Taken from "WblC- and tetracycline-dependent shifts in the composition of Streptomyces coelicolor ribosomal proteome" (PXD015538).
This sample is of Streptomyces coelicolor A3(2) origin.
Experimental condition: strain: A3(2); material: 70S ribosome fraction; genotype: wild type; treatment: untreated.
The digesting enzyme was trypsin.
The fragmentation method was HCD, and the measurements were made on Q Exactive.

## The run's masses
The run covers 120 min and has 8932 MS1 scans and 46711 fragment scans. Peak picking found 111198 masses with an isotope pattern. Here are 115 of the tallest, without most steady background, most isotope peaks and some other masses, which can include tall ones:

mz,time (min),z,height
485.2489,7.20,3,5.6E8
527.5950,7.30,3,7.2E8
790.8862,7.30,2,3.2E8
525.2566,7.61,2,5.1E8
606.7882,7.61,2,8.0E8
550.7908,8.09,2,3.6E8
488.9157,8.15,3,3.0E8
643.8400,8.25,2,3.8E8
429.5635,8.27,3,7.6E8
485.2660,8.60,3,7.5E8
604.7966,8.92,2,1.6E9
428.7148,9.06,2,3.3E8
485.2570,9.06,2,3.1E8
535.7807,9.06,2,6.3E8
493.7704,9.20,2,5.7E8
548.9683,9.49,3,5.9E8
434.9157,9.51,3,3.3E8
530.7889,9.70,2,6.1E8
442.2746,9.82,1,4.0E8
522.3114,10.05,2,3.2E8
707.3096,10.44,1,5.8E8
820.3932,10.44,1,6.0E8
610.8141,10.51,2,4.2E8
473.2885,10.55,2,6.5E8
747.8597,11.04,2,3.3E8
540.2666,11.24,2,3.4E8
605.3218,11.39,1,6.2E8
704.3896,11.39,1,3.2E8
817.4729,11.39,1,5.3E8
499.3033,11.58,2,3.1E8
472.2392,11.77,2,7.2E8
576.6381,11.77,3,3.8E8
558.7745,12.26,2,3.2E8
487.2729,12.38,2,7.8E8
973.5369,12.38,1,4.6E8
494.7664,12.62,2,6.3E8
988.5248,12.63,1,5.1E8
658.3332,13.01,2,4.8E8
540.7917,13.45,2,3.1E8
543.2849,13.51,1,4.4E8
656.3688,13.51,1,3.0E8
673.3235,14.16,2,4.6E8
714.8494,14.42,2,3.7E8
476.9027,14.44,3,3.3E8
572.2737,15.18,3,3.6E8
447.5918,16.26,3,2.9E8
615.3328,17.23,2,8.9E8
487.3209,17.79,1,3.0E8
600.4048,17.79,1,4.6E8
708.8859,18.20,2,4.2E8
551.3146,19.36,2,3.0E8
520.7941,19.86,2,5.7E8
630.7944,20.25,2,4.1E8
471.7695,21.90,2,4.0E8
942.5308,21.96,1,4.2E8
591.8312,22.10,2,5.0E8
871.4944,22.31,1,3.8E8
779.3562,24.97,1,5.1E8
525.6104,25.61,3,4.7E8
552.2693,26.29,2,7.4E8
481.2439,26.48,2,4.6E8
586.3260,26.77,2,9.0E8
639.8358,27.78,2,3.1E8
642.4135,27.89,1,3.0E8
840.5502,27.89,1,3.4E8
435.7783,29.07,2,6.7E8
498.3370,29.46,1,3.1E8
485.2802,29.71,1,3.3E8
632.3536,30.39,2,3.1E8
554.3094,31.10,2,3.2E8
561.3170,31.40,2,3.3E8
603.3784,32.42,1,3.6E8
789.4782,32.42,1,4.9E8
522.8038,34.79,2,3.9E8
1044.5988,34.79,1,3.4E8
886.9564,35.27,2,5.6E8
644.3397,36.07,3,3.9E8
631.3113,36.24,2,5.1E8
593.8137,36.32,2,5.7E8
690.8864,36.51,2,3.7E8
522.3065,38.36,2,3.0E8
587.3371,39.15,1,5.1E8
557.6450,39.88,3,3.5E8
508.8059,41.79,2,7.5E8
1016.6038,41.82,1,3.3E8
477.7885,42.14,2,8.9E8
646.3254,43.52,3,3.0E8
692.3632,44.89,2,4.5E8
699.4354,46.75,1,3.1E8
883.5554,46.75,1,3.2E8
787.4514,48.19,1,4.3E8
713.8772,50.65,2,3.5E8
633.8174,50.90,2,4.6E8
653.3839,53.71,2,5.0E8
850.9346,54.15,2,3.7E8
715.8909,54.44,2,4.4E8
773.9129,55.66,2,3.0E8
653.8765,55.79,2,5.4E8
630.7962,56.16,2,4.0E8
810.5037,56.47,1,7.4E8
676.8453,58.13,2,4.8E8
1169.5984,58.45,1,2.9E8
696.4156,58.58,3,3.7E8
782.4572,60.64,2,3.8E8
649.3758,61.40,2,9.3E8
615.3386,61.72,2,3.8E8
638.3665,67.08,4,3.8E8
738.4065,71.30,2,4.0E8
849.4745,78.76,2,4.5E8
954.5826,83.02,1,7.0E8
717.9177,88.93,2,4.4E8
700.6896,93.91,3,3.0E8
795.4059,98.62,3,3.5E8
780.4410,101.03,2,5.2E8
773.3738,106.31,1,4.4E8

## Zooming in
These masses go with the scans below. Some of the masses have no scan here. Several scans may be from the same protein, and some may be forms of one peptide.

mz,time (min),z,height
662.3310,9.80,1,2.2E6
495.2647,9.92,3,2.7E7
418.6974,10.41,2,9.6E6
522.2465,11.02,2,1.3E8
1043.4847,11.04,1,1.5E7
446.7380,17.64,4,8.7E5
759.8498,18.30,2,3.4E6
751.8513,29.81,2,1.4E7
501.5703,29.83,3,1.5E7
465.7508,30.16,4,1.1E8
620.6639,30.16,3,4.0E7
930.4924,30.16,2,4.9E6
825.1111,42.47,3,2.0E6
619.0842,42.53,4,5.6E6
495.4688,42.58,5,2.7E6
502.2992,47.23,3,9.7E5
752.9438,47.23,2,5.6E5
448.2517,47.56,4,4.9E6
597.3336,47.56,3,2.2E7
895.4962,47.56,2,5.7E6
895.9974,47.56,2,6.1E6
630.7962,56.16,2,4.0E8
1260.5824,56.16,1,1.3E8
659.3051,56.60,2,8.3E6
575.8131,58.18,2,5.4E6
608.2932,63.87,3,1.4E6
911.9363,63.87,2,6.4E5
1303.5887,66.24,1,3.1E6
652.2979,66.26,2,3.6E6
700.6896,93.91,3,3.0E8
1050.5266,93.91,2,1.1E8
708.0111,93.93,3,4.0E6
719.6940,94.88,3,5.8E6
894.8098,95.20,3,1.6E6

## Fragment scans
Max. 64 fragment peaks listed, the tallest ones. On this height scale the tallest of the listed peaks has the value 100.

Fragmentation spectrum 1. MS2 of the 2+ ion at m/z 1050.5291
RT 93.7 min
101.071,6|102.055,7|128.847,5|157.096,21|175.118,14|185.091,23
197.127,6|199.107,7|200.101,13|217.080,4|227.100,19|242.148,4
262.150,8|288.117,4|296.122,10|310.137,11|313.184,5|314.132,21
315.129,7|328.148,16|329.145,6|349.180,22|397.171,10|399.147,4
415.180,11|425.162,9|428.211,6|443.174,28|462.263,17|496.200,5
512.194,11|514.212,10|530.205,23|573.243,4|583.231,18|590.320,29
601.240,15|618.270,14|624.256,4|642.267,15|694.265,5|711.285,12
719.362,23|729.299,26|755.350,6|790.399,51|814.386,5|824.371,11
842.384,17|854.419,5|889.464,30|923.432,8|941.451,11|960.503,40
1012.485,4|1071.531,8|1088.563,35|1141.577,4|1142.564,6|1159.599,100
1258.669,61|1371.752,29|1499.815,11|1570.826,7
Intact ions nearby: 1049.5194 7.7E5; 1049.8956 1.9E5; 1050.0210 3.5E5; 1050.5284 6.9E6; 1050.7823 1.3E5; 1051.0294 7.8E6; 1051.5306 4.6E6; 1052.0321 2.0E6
Top candidate: SPETDAQLVAQAVAEQLSSR (prob. 0.99)
Ion assignments:
1159.599  y11
1258.669  y12
790.399  y7
960.503  y9
1088.563  y10
889.464  y8
590.320  y5
1371.752  y13
443.174  internal-PETD
729.299  b7
530.205  b5
719.362  y6
185.091  b2
349.180  y3
314.132  b3
157.096  a2
227.100  internal-PE
583.231  b6-H2O
842.384  b8
462.263  y4
328.148  internal-PET
601.240  b6
642.267  internal-PETDAQ
175.118  y1
200.101  internal-AQ
711.285  b7-H2O
1499.815  y14
415.180  b4
310.137  internal-PET-H2O
941.451  b9
824.371  b8-H2O
512.194  b5-H2O
296.122  b3-H2O
397.171  b4-H2O
514.212  internal-PETDA
262.150  y2
1071.531  y10-NH3
923.432  b9-H2O
315.129  internal-DAQ
199.107  internal-PE-CO
102.055  immonium E
1142.564  y11-NH3
101.071  immonium Q
428.211  internal-DAQL
329.145  internal-AEQ
814.386  a8
313.184  internal-AQL
1012.485  b10
217.080  internal-TD
242.148  internal-QL
288.117  internal-TDA
573.243  a6
1141.577  y11-H2O

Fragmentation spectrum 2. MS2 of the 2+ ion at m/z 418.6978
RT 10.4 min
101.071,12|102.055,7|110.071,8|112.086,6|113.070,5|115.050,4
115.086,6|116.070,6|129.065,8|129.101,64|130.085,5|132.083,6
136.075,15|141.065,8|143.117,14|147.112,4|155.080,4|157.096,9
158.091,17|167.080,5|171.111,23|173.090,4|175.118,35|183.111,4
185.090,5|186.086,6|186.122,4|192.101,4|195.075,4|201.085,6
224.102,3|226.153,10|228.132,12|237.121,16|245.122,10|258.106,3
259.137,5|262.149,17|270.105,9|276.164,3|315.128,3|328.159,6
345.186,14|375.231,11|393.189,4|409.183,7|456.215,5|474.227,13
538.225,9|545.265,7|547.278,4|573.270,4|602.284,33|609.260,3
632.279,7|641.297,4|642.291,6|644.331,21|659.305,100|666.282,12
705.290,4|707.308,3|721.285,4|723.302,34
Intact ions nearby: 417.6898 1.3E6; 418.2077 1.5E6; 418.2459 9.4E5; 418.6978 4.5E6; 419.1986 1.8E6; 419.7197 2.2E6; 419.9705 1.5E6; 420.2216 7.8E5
Top candidate: LGGAEM(+15.99)SR (prob. 0.99)
Ion assignments:
659.305  y7-CH4SO
175.118  y1
723.302  y7
602.284  y6-CH4SO
171.111  b2
262.149  y2
158.091  y1-NH3
143.117  a2
345.186  y3-CH4SO
474.227  y4-CH4SO
228.132  b3
666.282  y6
245.122  y2-NH3
538.225  y4
409.183  y3
102.055  immonium E
545.265  y5-CH4SO
186.086  internal-GGA
112.086  immonium R-NH3
705.290  y7-H2O
609.260  y5
315.128  internal-GGAE
258.106  internal-GAE

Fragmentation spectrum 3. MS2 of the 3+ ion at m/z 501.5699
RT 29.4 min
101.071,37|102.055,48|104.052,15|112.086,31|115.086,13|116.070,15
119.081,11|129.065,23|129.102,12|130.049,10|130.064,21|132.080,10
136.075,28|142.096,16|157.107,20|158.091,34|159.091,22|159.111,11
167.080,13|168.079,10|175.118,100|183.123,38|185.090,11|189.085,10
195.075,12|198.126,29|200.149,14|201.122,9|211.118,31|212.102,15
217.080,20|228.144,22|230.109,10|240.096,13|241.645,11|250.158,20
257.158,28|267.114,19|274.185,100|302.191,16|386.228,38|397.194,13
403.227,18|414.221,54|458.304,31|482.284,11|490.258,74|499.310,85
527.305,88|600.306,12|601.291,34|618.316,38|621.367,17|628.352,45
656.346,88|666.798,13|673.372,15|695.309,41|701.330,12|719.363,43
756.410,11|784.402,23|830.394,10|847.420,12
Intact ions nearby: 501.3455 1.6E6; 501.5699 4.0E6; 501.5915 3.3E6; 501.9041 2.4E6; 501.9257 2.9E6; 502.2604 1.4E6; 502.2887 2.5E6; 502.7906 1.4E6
Top candidate: LGGAEMSRSEFYR (prob. 0.90)
Ion assignments:
175.118  y1
102.055  immonium E
695.309  y12 2+
158.091  y1-NH3
112.086  immonium R-NH3
136.075  immonium Y
157.107  y1-H2O
104.052  immonium M
666.798  y11 2+
701.330  y5

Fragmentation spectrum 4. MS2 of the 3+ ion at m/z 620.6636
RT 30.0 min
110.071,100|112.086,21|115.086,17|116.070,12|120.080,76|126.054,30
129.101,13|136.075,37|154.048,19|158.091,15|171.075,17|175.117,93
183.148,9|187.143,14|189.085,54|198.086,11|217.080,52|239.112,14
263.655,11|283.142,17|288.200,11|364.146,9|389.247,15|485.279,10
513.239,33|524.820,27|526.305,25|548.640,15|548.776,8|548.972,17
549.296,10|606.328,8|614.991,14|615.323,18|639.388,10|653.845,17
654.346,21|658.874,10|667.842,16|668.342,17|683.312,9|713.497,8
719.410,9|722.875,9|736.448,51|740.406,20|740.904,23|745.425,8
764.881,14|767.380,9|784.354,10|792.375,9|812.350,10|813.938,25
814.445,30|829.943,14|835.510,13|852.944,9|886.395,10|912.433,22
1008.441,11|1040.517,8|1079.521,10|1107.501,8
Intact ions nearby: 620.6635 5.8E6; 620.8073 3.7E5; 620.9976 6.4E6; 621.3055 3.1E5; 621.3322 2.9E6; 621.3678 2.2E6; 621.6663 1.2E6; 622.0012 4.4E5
Top candidate: SEFYREGRVPLHTLR (prob. 0.99)
Ion assignments:
110.071  immonium H
175.117  y1
120.080  immonium F
189.085  a2
217.080  b2
136.075  immonium Y
513.239  b8 2+
814.445  y13-NH3 2+ 13C
524.820  y9 2+
813.938  y13-NH3 2+
526.305  y4
740.904  y12-NH3 2+ 13C
112.086  immonium R-NH3
740.406  y12-NH3 2+
615.323  precursor-NH3 3+ 13C
548.972  y13 3+ 13C
668.342  b11 2+ 13C
667.842  b11 2+
158.091  y1-NH3
389.247  y3
548.640  y13 3+
614.991  precursor-NH3 3+
239.112  internal-HT
835.510  y7
263.655  y4 2+
1008.441  b8-NH3
288.200  y2
658.874  y11-NH3 2+
784.354  a6
812.350  b6
639.388  y5
683.312  b5
719.410  y6-NH3
364.146  b3

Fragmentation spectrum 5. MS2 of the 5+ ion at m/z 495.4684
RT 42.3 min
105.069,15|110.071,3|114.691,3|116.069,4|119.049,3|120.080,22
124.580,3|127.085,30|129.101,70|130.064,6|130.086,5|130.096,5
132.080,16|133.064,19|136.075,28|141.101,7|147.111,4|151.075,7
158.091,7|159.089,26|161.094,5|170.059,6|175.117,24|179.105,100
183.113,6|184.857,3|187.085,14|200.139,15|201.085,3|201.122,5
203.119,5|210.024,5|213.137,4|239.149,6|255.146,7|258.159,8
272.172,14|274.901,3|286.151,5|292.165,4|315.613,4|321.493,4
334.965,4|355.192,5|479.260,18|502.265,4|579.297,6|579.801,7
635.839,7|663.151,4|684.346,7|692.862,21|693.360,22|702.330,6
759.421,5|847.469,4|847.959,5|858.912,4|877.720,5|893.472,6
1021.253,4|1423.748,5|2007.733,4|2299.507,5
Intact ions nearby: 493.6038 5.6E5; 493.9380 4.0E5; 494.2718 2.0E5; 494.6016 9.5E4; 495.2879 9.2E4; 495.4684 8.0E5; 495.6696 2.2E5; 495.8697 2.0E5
Top candidate: VWIYKGDVKNIAEVRAENAAAR (prob. 0.90)
Ion assignments:
136.075  immonium Y
159.089  immonium W
175.117  y1
693.360  y13 2+ 13C
692.862  y13 2+
479.260  y9 2+
258.159  a2
635.839  y12 2+
579.801  y11 2+ 13C
684.346  y7-H2O
158.091  y1-NH3
579.297  y11 2+
286.151  b2
502.265  y5

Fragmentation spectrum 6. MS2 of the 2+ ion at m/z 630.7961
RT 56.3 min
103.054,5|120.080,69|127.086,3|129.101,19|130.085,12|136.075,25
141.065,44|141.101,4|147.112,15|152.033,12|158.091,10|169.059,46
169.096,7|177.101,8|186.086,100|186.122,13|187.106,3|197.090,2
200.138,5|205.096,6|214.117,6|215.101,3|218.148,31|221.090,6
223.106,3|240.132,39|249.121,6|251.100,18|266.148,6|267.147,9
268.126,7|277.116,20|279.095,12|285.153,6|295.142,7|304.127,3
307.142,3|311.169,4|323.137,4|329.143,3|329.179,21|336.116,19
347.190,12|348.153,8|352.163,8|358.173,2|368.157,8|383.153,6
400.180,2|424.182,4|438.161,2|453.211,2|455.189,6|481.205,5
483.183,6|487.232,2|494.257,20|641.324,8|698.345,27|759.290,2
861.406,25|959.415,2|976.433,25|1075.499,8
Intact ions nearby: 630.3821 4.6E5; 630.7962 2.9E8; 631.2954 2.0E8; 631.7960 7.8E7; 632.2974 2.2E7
Top candidate: ANVDYGFFEAK (prob. 0.99)
Ion assignments:
186.086  b2
120.080  immonium F
169.059  b2-NH3
218.148  y2
698.345  y6
136.075  immonium Y
861.406  y7
976.433  y8
329.179  y3-H2O
494.257  y4
277.116  internal-FE
336.116  internal-DYG
129.101  y1-H2O
251.100  internal-DY-CO
147.112  y1
186.122  internal-NV-CO
130.085  y1-NH3
279.095  internal-DY
347.190  y3
158.091  a2
267.147  internal-FF-CO
352.163  internal-GFF
368.157  internal-YGF
1075.499  y9
348.153  internal-FEA
641.324  y5
177.101  internal-GF-CO
295.142  internal-FF
268.126  b3-NH3
205.096  internal-GF
483.183  internal-DYGF
249.121  internal-FE-CO
383.153  b4-NH3
221.090  internal-YG
285.153  b3
214.117  internal-NV
200.138  y2-H2O
481.205  internal-GFFE
424.182  internal-FFE
187.106  internal-VD-CO
215.101  internal-VD
329.143  internal-NVD
400.180  b4
959.415  y8-NH3

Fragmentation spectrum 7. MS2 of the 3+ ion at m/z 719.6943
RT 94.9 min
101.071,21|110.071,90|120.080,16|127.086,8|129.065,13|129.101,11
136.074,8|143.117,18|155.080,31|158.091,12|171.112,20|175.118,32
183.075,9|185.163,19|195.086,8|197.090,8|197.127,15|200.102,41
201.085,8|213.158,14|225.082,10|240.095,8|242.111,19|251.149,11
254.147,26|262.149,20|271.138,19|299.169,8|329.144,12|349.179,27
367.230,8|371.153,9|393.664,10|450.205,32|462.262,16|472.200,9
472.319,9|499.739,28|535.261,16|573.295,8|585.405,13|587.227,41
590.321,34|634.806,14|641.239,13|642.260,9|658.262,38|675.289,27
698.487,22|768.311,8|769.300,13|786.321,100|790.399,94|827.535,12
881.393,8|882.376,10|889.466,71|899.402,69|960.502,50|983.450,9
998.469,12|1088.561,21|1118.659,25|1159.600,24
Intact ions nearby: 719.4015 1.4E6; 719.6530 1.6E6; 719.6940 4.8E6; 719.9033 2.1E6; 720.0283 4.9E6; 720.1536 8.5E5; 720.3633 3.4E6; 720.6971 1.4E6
Top candidate: (+57.02)-SPETDAQLVAQAVAEQLSSR (prob. 0.45); else other (prob. 0.55)
Ion assignments:
786.321  b7
790.399  y7
889.466  y8
899.402  b8
960.502  y9
200.102  internal-AQ
587.227  b5
658.262  b6
590.321  y5
175.118  y1
349.179  y3
1159.600  y11
1088.561  y10
101.071  immonium Q
262.149  y2
171.112  internal-VA
271.138  internal-AQA
185.163  internal-LV-CO
242.111  b2
143.117  internal-VA-CO
462.262  y4
213.158  internal-LV
769.300  b7-NH3
998.469  b9
158.091  y1-NH3
329.144  internal-AEQ
882.376  b8-NH3
183.075  internal-AE-H2O
472.200  b4
371.153  b3
768.311  b7-H2O
201.085  internal-AE
573.295  y5-NH3
881.393  b8-H2O
299.169  internal-VAQ

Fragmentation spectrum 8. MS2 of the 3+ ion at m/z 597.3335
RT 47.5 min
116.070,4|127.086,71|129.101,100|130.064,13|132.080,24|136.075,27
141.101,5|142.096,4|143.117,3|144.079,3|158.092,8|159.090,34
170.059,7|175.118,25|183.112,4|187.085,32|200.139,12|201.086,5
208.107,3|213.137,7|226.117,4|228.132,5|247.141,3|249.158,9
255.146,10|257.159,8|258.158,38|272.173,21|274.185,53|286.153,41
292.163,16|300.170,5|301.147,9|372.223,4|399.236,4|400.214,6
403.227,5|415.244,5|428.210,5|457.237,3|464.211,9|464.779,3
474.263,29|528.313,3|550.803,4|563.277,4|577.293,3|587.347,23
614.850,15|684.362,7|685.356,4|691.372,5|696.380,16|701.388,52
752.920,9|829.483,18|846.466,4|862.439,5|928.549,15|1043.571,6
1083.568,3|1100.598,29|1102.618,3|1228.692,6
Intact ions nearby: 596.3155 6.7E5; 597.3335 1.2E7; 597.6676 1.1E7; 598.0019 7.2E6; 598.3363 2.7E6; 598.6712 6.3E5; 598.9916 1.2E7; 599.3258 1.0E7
Top candidate: VWIYKGDVKNIAEVR (prob. 0.99)
Ion assignments:
274.185  y2
701.388  y6
286.153  b2
258.158  a2
159.090  immonium W
474.263  y4
1100.598  y10
136.075  immonium Y
175.118  y1
587.347  y5
272.173  internal-WI-CO
829.483  y7
696.380  y12 2+
292.163  internal-YK
614.850  y11 2+
928.549  y8
200.139  internal-NI-CO
301.147  internal-KGD
464.211  internal-YKGD
752.920  y13 2+
158.092  y1-NH3
257.159  y2-NH3
684.362  y6-NH3
1228.692  y11
400.214  internal-KGDV
1043.571  y9
300.170  internal-WI
403.227  y3
428.210  internal-NIAE
862.439  b7
228.132  internal-NI
201.086  internal-AE
415.244  y7 2+
399.236  b3
550.803  y10 2+
464.779  y8 2+
1083.568  y10-NH3
457.237  y4-NH3

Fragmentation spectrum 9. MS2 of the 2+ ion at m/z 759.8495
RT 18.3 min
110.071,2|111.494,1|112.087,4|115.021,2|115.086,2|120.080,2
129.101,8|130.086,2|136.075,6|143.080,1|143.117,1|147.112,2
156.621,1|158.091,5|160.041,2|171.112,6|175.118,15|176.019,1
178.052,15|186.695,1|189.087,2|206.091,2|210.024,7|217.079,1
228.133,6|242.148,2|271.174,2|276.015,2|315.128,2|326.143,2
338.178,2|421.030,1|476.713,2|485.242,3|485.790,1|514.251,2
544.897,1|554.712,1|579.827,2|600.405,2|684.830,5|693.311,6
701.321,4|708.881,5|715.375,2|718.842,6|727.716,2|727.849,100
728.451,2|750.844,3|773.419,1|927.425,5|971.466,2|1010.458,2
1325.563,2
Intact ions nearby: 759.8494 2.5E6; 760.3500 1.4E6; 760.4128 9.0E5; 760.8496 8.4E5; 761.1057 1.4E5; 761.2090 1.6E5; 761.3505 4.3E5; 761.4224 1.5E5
Against scan 2, this peptide measures about 682.30 Da heavier. Shared peaks include scan 2's b2, b3 and y1.
Top candidate: LGGAEM(+15.99)SRSEFYR (prob. 0.99)
Ion assignments:
727.849  precursor-CH4SO 2+
175.118  y1
228.133  b3
136.075  immonium Y
171.112  b2
158.091  y1-NH3
927.425  y7-NH3
701.321  y5
112.087  immonium R-NH3
750.844  precursor-H2O 2+
485.242  y3
315.128  internal-GGAE
120.080  immonium F
338.178  y2
143.117  a2

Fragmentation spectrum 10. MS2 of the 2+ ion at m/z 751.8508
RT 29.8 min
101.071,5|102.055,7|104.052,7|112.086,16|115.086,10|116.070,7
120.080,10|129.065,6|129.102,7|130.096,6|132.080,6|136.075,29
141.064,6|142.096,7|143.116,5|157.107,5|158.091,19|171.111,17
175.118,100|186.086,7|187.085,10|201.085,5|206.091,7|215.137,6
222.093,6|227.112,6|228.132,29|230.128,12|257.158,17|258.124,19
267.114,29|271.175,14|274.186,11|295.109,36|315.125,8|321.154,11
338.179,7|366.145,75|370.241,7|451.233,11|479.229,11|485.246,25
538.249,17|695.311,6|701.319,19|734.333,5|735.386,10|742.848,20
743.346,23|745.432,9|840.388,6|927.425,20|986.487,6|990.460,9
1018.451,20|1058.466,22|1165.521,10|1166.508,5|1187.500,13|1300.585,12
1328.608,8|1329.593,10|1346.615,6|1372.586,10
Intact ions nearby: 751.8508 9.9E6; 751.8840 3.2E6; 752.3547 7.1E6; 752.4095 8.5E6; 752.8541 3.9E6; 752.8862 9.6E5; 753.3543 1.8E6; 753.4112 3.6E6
The same neutral mass as scan 3, in a different charge state and at about the same time. Recurring here: that scan's y1, y5 and y12 2+.
Top candidate: LGGAEMSRSEFYR (prob. 0.99)
Ion assignments:
175.118  y1
228.132  b3
136.075  immonium Y
485.246  y3
743.346  precursor-H2O 2+ 13C
1058.466  y8-NH3
1018.451  b10
742.848  precursor-H2O 2+
927.425  y7-NH3
701.319  y5
158.091  y1-NH3
538.249  y8 2+
171.111  b2
112.086  immonium R-NH3
1187.500  y9-NH3
321.154  y2-NH3
1165.521  b11
1372.586  y12-NH3
120.080  immonium F
990.460  a10
315.125  internal-GGAE
104.052  immonium M
186.086  internal-GGA
338.179  y2
102.055  immonium E
129.065  internal-GA
840.388  y6-NH3
695.311  y12 2+
157.107  y1-H2O
101.071  internal-GA-CO
143.116  a2
201.085  internal-AE

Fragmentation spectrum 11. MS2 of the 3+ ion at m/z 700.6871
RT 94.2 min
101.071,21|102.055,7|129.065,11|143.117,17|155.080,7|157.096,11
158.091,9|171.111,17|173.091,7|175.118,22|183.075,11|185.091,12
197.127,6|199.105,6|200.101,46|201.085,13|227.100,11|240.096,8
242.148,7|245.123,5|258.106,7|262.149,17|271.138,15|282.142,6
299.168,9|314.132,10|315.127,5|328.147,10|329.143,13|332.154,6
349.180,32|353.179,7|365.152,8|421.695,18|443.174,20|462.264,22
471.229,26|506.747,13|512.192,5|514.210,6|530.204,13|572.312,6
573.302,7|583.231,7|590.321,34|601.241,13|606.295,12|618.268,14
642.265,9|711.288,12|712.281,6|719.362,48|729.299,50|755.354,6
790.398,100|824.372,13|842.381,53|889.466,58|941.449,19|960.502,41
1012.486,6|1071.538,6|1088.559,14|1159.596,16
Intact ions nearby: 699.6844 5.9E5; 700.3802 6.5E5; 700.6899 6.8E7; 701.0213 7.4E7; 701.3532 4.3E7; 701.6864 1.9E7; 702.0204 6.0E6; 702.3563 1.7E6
Same neutral mass as scan 1, at another charge and at about the same time. Shared peaks include scan 1's y4, y5, y6, y7, y8, y9, y10 and y11.
Top candidate: SPETDAQLVAQAVAEQLSSR (prob. 0.98)
Ion assignments:
790.398  y7
889.466  y8
842.381  b8
729.299  b7
719.362  y6
200.101  internal-AQ
960.502  y9
590.321  y5
349.180  y3
462.264  y4
175.118  y1
101.071  immonium Q
443.174  internal-PETD
941.449  b9
171.111  internal-VA
262.149  y2
143.117  internal-VA-CO
1159.596  y11
271.138  internal-AQA
1088.559  y10
601.241  b6
329.143  internal-AEQ
824.372  b8-H2O
530.204  b5
201.085  internal-AE
711.288  b7-H2O
185.091  b2
227.100  internal-PE
183.075  internal-AE-H2O
157.096  a2
328.147  internal-PET
314.132  b3
158.091  y1-NH3
299.168  internal-VAQ
642.265  internal-PETDAQ
240.096  internal-EQ-H2O
583.231  b6-H2O
173.091  internal-AE-CO
258.106  internal-EQ
242.148  internal-QL
102.055  immonium E
332.154  y3-NH3
1071.538  y10-NH3
1012.486  b10
514.210  internal-PETDA
572.312  y5-H2O
199.105  internal-PE-CO
512.192  b5-H2O
245.123  y2-NH3
315.127  internal-DAQ

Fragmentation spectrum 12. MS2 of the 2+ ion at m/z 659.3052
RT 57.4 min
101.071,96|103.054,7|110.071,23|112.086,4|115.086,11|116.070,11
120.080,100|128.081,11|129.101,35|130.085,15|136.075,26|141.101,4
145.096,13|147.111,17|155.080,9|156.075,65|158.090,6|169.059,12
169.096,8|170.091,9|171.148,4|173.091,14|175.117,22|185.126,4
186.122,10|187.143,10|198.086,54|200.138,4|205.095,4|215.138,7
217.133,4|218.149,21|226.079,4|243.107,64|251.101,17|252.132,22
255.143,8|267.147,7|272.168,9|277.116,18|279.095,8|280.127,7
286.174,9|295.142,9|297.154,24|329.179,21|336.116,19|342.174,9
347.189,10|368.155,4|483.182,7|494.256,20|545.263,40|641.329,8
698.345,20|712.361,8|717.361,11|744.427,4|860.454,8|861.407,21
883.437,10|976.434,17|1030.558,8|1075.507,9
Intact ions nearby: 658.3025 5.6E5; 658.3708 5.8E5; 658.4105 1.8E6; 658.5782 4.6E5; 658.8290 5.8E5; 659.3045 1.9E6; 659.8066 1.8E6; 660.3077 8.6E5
Against scan 6, the neutral mass is about 57.02 Da heavier. Shared peaks include scan 6's y2, y3, y4, y5, y6, y7, y8 and y9. Moved by the same mass: scan 6's b2 to 243.107, b3 to 342.174.
Top candidate: (+57.02)-ANVDYGFFEAK (prob. 0.65); else other (prob. 0.35)
Ion assignments:
120.080  immonium F
101.071  a1
243.107  b2
129.101  y1-H2O
136.075  immonium Y
861.407  y7
218.149  y2
329.179  y3-H2O
494.256  y4
698.345  y6
336.116  internal-DYG
277.116  internal-FE
976.434  y8
147.111  y1
251.101  internal-DY-CO
130.085  y1-NH3
347.189  y3
342.174  b3
1075.507  y9
295.142  internal-FF
641.329  y5
279.095  internal-DY
483.182  internal-DYGF
267.147  internal-FF-CO
200.138  y2-H2O
368.155  internal-YGF
226.079  b2-NH3
205.095  internal-GF

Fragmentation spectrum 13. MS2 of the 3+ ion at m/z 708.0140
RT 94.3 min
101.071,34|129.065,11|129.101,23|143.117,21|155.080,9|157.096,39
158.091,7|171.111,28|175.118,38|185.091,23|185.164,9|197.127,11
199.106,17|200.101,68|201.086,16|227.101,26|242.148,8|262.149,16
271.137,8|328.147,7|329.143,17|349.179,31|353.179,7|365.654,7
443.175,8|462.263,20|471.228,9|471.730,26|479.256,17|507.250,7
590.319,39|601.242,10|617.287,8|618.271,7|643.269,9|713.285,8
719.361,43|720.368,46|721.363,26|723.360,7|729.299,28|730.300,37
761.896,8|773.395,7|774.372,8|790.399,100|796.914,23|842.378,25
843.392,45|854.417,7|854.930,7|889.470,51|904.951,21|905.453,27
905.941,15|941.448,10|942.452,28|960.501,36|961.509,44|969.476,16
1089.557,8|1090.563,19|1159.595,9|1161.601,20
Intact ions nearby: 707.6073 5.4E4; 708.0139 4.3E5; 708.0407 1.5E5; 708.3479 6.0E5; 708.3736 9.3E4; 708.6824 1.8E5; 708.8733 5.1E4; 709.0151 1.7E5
Top candidate: unidentified

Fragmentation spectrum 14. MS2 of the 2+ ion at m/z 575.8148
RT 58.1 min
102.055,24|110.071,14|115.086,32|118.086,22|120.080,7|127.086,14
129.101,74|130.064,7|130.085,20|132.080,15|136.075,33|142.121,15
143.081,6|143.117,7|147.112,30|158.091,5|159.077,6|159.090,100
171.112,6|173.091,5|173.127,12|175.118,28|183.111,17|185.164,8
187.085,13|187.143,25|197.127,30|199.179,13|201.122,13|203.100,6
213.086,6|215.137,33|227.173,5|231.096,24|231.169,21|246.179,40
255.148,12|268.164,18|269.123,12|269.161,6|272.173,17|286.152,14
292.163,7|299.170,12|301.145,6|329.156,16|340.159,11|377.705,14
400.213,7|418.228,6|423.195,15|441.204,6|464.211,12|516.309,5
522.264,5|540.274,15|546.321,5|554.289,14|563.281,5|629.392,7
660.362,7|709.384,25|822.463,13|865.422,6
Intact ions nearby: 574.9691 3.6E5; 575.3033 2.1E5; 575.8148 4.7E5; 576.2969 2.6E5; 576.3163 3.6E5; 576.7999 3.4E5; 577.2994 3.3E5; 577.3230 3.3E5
Top candidate: (+43.01)-VWIYKGDVK (prob. 0.85); else other (prob. 0.15)
Ion assignments:
159.090  immonium W
129.101  y1-H2O
246.179  y2
136.075  immonium Y
115.086  a1
147.112  y1
709.384  y6
130.085  y1-NH3
329.156  b2
822.463  y7
464.211  internal-YKGD
400.213  y4-H2O
418.228  y4
143.081  b1
546.321  y5

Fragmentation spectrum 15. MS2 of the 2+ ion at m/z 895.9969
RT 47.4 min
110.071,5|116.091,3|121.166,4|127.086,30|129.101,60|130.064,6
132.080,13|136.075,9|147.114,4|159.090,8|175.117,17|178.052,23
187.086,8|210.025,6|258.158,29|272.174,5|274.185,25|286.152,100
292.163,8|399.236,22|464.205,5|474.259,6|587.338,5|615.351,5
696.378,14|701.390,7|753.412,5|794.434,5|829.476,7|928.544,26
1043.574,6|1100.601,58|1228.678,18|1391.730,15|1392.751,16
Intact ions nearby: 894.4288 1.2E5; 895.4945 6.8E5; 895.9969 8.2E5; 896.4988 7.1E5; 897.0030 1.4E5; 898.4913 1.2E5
Top candidate: VWIYKGDVKNIAEVR as its M+1 isotope (prob. 0.99)
Ion assignments:
286.152  b2
1100.601  y10
258.158  a2
928.544  y8
274.185  y2
399.236  b3
1228.678  y11
175.117  y1
1391.730  y12
696.378  y12 2+
136.075  immonium Y
292.163  internal-YK
159.090  immonium W
829.476  y7
701.390  y6
474.259  y4
1043.574  y9
587.338  y5

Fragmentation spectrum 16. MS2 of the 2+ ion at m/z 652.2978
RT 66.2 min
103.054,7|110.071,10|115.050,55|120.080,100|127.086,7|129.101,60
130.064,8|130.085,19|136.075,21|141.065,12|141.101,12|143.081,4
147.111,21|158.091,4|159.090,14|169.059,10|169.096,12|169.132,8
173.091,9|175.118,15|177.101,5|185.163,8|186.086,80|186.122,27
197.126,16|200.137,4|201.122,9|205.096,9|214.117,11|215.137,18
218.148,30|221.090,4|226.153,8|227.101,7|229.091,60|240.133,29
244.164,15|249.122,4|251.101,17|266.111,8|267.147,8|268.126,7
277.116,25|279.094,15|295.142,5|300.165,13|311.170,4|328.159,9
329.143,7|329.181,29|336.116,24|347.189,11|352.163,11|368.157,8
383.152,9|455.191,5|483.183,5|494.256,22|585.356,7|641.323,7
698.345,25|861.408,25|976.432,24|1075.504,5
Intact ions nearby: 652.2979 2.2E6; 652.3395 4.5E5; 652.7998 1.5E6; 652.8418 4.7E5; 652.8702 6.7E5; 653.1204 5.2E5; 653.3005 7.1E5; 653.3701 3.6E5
Compared with scan 6, this peptide measures about 43.00 Da heavier. Recurring here: that scan's y2, y3, y4, y5, y6, y7, y8 and y9. Moved by the same mass: scan 6's b2 to 229.091, b3 to 328.159.
Top candidate: (+43.01)-ANVDYGFFEAK (prob. 0.85); else other (prob. 0.15)
Ion assignments:
120.080  immonium F
229.091  b2
129.101  y1-H2O
115.050  b1
218.148  y2
329.181  y3-H2O
186.122  internal-NV-CO
277.116  internal-FE
698.345  y6
861.408  y7
976.432  y8
336.116  internal-DYG
494.256  y4
136.075  immonium Y
147.111  y1
130.085  y1-NH3
251.101  internal-DY-CO
279.094  internal-DY
300.165  a3
214.117  internal-NV
352.163  internal-GFF
347.189  y3
201.122  y2-NH3
328.159  b3
205.096  internal-GF
267.147  internal-FF-CO
368.157  internal-YGF
329.143  internal-NVD
641.323  y5
177.101  internal-GF-CO
483.183  internal-DYGF
295.142  internal-FF
1075.504  y9
249.122  internal-FE-CO
221.090  internal-YG
200.137  y2-H2O

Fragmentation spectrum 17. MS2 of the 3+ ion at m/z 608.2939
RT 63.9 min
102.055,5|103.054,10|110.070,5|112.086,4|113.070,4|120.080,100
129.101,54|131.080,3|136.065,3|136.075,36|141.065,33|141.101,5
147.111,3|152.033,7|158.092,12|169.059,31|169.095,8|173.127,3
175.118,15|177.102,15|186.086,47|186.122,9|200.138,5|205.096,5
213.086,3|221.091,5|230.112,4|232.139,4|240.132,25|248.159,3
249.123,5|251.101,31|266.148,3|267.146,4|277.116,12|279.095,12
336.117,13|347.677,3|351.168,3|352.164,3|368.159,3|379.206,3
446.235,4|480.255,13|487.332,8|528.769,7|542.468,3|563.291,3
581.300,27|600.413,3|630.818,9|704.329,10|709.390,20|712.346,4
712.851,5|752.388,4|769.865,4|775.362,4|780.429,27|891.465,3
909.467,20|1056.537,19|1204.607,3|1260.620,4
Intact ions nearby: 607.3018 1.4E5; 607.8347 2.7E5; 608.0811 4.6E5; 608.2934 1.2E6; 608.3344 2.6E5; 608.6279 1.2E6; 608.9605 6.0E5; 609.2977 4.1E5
Relative to scan 6, this peptide measures about 562.28 Da heavier. Shared peaks include scan 6's b2. Moved by the same mass: that scan's y1 to 709.390 (y6 here), y2 to 780.429 (y7 here), y3 to 909.467 (y8 here), y4 to 1056.537 (y9 here), y6 to 1260.620 (y11 here).
Top candidate: ANVDYGFFEAKTTFGR (prob. 0.99)
Ion assignments:
120.080  immonium F
186.086  b2
136.075  immonium Y
251.101  internal-DY-CO
169.059  b2-NH3
780.429  y7
581.300  y5
709.390  y6
909.467  y8
1056.537  y9
175.118  y1
177.102  internal-GF-CO
336.117  internal-DYG
480.255  y4
158.092  a2
279.095  internal-DY
277.116  internal-FE
630.818  y11 2+
528.769  y9 2+
249.123  internal-TF
102.055  immonium E
205.096  internal-GF
712.851  y12 2+ 13C
200.138  internal-AK
221.091  internal-YG
232.139  y2
446.235  y8-H2O 2+
112.086  immonium R-NH3
267.146  b3-H2O
1260.620  y11
769.865  y13 2+
712.346  y12 2+
379.206  y3
368.159  internal-YGF
352.164  internal-GFF
891.465  y8-H2O
563.291  y5-H2O

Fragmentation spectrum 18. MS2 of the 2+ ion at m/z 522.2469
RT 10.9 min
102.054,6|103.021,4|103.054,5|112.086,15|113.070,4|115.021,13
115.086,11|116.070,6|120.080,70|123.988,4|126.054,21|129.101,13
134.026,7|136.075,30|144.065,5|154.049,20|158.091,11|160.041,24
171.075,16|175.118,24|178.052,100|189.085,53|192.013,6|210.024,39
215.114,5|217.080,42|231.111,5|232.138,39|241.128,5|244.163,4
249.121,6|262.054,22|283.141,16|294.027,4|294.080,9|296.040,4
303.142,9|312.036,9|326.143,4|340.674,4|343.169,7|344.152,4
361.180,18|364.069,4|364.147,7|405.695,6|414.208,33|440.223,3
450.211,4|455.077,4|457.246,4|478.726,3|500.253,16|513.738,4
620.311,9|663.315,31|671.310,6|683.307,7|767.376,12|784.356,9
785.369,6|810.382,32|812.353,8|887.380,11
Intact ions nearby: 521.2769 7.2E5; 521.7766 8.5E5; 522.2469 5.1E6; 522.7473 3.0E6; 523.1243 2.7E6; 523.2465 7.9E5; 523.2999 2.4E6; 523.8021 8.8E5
Compared with scan 4, this peptide measures about 816.49 Da lighter. Recurring here: that scan's b2, b3, b5, b6 and y1.
Top candidate: SEFYREGR (prob. 0.99)
Ion assignments:
120.080  immonium F
189.085  a2
217.080  b2
232.138  y2
414.208  y6 2+
810.382  y6-NH3
663.315  y5-NH3
136.075  immonium Y
175.118  y1
361.180  y3
500.253  y4-NH3
112.086  immonium R-NH3
158.091  y1-NH3
784.356  a6
812.353  b6
343.169  y3-H2O
364.147  b3
683.307  b5
405.695  y6-NH3 2+
102.054  immonium E
215.114  y2-NH3
340.674  y5 2+
344.152  y3-NH3
478.726  y7 2+

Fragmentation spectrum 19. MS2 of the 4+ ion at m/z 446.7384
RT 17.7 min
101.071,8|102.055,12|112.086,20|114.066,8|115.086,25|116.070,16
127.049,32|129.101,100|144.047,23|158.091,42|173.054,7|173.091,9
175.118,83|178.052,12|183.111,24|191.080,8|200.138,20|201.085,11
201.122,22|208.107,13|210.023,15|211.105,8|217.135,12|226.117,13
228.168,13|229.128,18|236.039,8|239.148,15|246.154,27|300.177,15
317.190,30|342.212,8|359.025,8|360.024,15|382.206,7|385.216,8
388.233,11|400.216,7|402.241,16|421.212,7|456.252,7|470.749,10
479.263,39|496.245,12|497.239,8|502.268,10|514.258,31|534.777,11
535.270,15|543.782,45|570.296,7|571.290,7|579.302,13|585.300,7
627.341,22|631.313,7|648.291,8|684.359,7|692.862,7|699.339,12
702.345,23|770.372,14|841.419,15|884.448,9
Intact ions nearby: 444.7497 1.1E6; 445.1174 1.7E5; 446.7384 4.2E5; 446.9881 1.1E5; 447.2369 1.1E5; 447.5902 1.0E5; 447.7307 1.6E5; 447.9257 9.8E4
Relative to scan 5, the neutral mass is about 689.38 Da lighter. The peaks in common include scan 5's y1, y5, y9 2+, y11 2+ and y13 2+.
Top candidate: GDVKNIAEVRAENAAAR (prob. 0.99)
Ion assignments:
175.118  y1
543.782  y10 2+
158.091  y1-NH3
479.263  y9 2+
514.258  b5
317.190  y3
246.154  y2
702.345  y7
627.341  b6
112.086  immonium R-NH3
229.128  y2-NH3
841.419  y8-NH3
535.270  y10-NH3 2+
579.302  y11 2+
228.168  internal-VK
102.055  immonium E
496.245  b5-H2O
388.233  y4
534.777  y10-H2O 2+
201.085  internal-AE
502.268  y5
470.749  y9-NH3 2+
173.091  internal-AE-CO
342.212  internal-VKN
385.216  b11 3+
692.862  y13 2+
456.252  internal-AEVR
421.212  y8-NH3 2+
684.359  y13-NH3 2+
173.054  b2
570.296  y11-H2O 2+
631.313  y6
400.216  b4
382.206  b4-H2O

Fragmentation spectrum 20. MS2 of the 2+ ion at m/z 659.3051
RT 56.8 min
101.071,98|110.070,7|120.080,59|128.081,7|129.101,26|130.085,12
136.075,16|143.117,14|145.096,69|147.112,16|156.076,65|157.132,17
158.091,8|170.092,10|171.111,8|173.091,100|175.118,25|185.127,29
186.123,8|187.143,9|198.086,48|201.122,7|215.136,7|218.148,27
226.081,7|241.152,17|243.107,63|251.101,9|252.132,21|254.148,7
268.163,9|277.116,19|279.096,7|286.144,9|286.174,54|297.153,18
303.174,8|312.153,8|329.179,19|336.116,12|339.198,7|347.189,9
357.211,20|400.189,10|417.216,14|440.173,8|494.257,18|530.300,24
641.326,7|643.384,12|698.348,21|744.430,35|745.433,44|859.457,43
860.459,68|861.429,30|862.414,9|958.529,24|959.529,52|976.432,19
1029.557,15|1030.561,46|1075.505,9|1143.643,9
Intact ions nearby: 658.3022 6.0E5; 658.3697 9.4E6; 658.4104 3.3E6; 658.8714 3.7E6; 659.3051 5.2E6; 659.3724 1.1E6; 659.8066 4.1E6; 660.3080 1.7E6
Relative to scan 6, this peptide measures about 57.02 Da heavier. Recurring here: that scan's y1, y2, y3, y4, y5, y6, y8 and y9. Shifted by that mass: that scan's b2 to 243.107.
Top candidate: (+57.02)-ANVDYGFFEAK (prob. 0.55); else other (prob. 0.45)
Ion assignments:
101.071  a1
243.107  b2
120.080  immonium F
218.148  y2
129.101  y1-H2O
698.348  y6
329.179  y3-H2O
976.432  y8
494.257  y4
147.112  y1
136.075  immonium Y
336.116  internal-DYG
130.085  y1-NH3
347.189  y3
1075.505  y9
440.173  b4-NH3
201.122  y2-NH3
226.081  b2-NH3
641.326  y5

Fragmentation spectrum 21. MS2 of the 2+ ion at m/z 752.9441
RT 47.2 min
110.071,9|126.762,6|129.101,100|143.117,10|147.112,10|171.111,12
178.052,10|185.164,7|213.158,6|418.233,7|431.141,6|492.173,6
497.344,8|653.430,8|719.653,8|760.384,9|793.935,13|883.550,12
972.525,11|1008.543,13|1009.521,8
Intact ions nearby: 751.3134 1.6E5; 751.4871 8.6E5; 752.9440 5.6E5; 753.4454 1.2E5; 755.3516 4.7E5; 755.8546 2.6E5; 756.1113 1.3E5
Compared with scan 14, the neutral mass is about 354.26 Da heavier. Shared peaks include that scan's y1 and y4. Shifted by that mass: that scan's b1 to 497.344 (b5 here).
Top candidate: IGVKVWIYKGDVK (prob. 0.90)
Ion assignments:
129.101  y1-H2O
1008.543  y8
171.111  b2
143.117  a2
147.112  y1
497.344  b5
418.233  y4

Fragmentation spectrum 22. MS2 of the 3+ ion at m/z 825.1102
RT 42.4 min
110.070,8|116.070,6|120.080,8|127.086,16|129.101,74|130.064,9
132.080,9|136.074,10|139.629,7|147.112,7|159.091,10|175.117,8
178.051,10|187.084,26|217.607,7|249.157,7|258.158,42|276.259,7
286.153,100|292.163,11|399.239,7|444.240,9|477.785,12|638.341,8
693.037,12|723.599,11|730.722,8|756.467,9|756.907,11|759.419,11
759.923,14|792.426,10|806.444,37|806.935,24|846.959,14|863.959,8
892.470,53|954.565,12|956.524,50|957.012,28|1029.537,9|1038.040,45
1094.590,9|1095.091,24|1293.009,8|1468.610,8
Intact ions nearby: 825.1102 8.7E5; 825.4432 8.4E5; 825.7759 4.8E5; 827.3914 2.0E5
Compared with scan 8, the neutral mass is about 683.33 Da heavier. Shared peaks include that scan's b2, b3 and y1. Moved by the same mass, divided by the ion's charge: scan 8's y7 2+ to 756.907 (y14 2+ here), y8 2+ to 806.444 (y15 2+ here), y10 2+ to 892.470 (y17 2+ here), y11 2+ to 956.524 (y18 2+ here), y12 2+ to 1038.040 (y19 2+ here).
Top candidate: VWIYKGDVKNIAEVRAENAAAR (prob. 0.90)
Ion assignments:
286.153  b2
892.470  y17 2+
956.524  y18 2+
1038.040  y19 2+
258.158  a2
806.444  y15 2+
1095.091  y20 2+ 13C
292.163  internal-YK
756.907  y14 2+
159.091  immonium W
136.074  immonium Y
1094.590  y20 2+
1029.537  y19-NH3 2+
863.959  y16 2+
175.117  y1
399.239  b3

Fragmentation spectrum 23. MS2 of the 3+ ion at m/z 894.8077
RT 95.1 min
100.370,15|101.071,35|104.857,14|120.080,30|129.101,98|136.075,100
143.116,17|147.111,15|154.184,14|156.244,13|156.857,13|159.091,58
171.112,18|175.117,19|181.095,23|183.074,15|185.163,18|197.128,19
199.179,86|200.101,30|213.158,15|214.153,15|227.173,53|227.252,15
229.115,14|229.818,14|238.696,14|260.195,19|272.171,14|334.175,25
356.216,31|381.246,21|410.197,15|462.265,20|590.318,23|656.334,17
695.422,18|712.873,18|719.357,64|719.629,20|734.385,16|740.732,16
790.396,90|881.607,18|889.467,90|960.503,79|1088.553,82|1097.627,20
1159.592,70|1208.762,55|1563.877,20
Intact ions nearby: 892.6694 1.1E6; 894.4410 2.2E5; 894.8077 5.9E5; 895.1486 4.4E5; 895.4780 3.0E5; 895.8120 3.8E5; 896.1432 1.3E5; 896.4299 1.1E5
Relative to scan 1, this peptide measures about 582.36 Da heavier. Shared peaks include scan 1's y4, y5, y6, y7, y8, y9, y10 and y11.
Top candidate: ILEVKSPETDAQLVAQAVAEQLSSR (prob. 0.99)
Ion assignments:
790.396  y7
889.467  y8
199.179  a2
1088.553  y10
960.503  y9
1159.592  y11
719.357  y6
227.173  b2
101.071  immonium Q
356.216  b3
200.101  internal-AQ
590.318  y5
462.265  y4
175.117  y1
712.873  b13 2+
185.163  internal-LV-CO
171.112  internal-VA
143.116  internal-VA-CO
656.334  b12 2+
213.158  internal-LV
229.115  internal-EV

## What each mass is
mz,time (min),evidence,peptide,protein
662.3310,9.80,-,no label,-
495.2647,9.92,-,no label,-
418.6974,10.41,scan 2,LGGAEM(+15.99)SR,rpsC
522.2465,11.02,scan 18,SEFYREGR,rpsC
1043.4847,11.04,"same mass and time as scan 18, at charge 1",SEFYREGR,rpsC
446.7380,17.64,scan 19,GDVKNIAEVRAENAAAR,rpsC
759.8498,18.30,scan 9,LGGAEM(+15.99)SRSEFYR,rpsC
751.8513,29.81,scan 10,LGGAEMSRSEFYR,rpsC
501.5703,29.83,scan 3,LGGAEMSRSEFYR,rpsC
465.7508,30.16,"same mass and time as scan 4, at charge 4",SEFYREGRVPLHTLR,rpsC
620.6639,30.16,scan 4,SEFYREGRVPLHTLR,rpsC
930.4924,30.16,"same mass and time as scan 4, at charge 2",SEFYREGRVPLHTLR,rpsC
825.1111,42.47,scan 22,VWIYKGDVKNIAEVRAENAAAR,rpsC
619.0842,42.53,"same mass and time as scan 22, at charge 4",VWIYKGDVKNIAEVRAENAAAR,rpsC
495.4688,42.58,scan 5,VWIYKGDVKNIAEVRAENAAAR,rpsC
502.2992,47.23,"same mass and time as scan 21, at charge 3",IGVKVWIYKGDVK,rpsC
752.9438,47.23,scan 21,IGVKVWIYKGDVK,rpsC
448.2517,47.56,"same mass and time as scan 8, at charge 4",VWIYKGDVKNIAEVR,rpsC
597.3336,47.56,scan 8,VWIYKGDVKNIAEVR,rpsC
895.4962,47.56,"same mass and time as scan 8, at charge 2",VWIYKGDVKNIAEVR,rpsC
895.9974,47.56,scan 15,VWIYKGDVKNIAEVR as its M+1 isotope,rpsC
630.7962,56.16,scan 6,ANVDYGFFEAK,rpsC
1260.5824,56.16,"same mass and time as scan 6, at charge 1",ANVDYGFFEAK,rpsC
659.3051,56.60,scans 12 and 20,(+57.02)-ANVDYGFFEAK (uncertain),"rpsC, if the peptide is right"
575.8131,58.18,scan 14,(+43.01)-VWIYKGDVK,rpsC
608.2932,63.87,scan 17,ANVDYGFFEAKTTFGR,rpsC
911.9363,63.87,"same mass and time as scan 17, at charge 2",ANVDYGFFEAKTTFGR,rpsC
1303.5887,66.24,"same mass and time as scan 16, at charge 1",(+43.01)-ANVDYGFFEAK,rpsC
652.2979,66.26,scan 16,(+43.01)-ANVDYGFFEAK,rpsC
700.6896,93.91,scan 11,SPETDAQLVAQAVAEQLSSR,rpsC
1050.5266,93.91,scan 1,SPETDAQLVAQAVAEQLSSR,rpsC
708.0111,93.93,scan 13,no label,-
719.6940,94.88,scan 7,(+57.02)-SPETDAQLVAQAVAEQLSSR (only a guess),"rpsC, if the peptide is right"
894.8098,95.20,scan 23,ILEVKSPETDAQLVAQAVAEQLSSR,rpsC

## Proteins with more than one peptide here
- Scans 1, 2, 3, 4, 5, 6, 8, 9, 10, 11, 14, 15, 16, 17, 18, 19, 21, 22 and 23: 13 peptides of Small ribosomal subunit protein uS3 (rpsC, Q9L0D4). These scans cover residues 102-126 and 156-220 of its 277 residues. Scans 7, 12 and 20 may belong here too.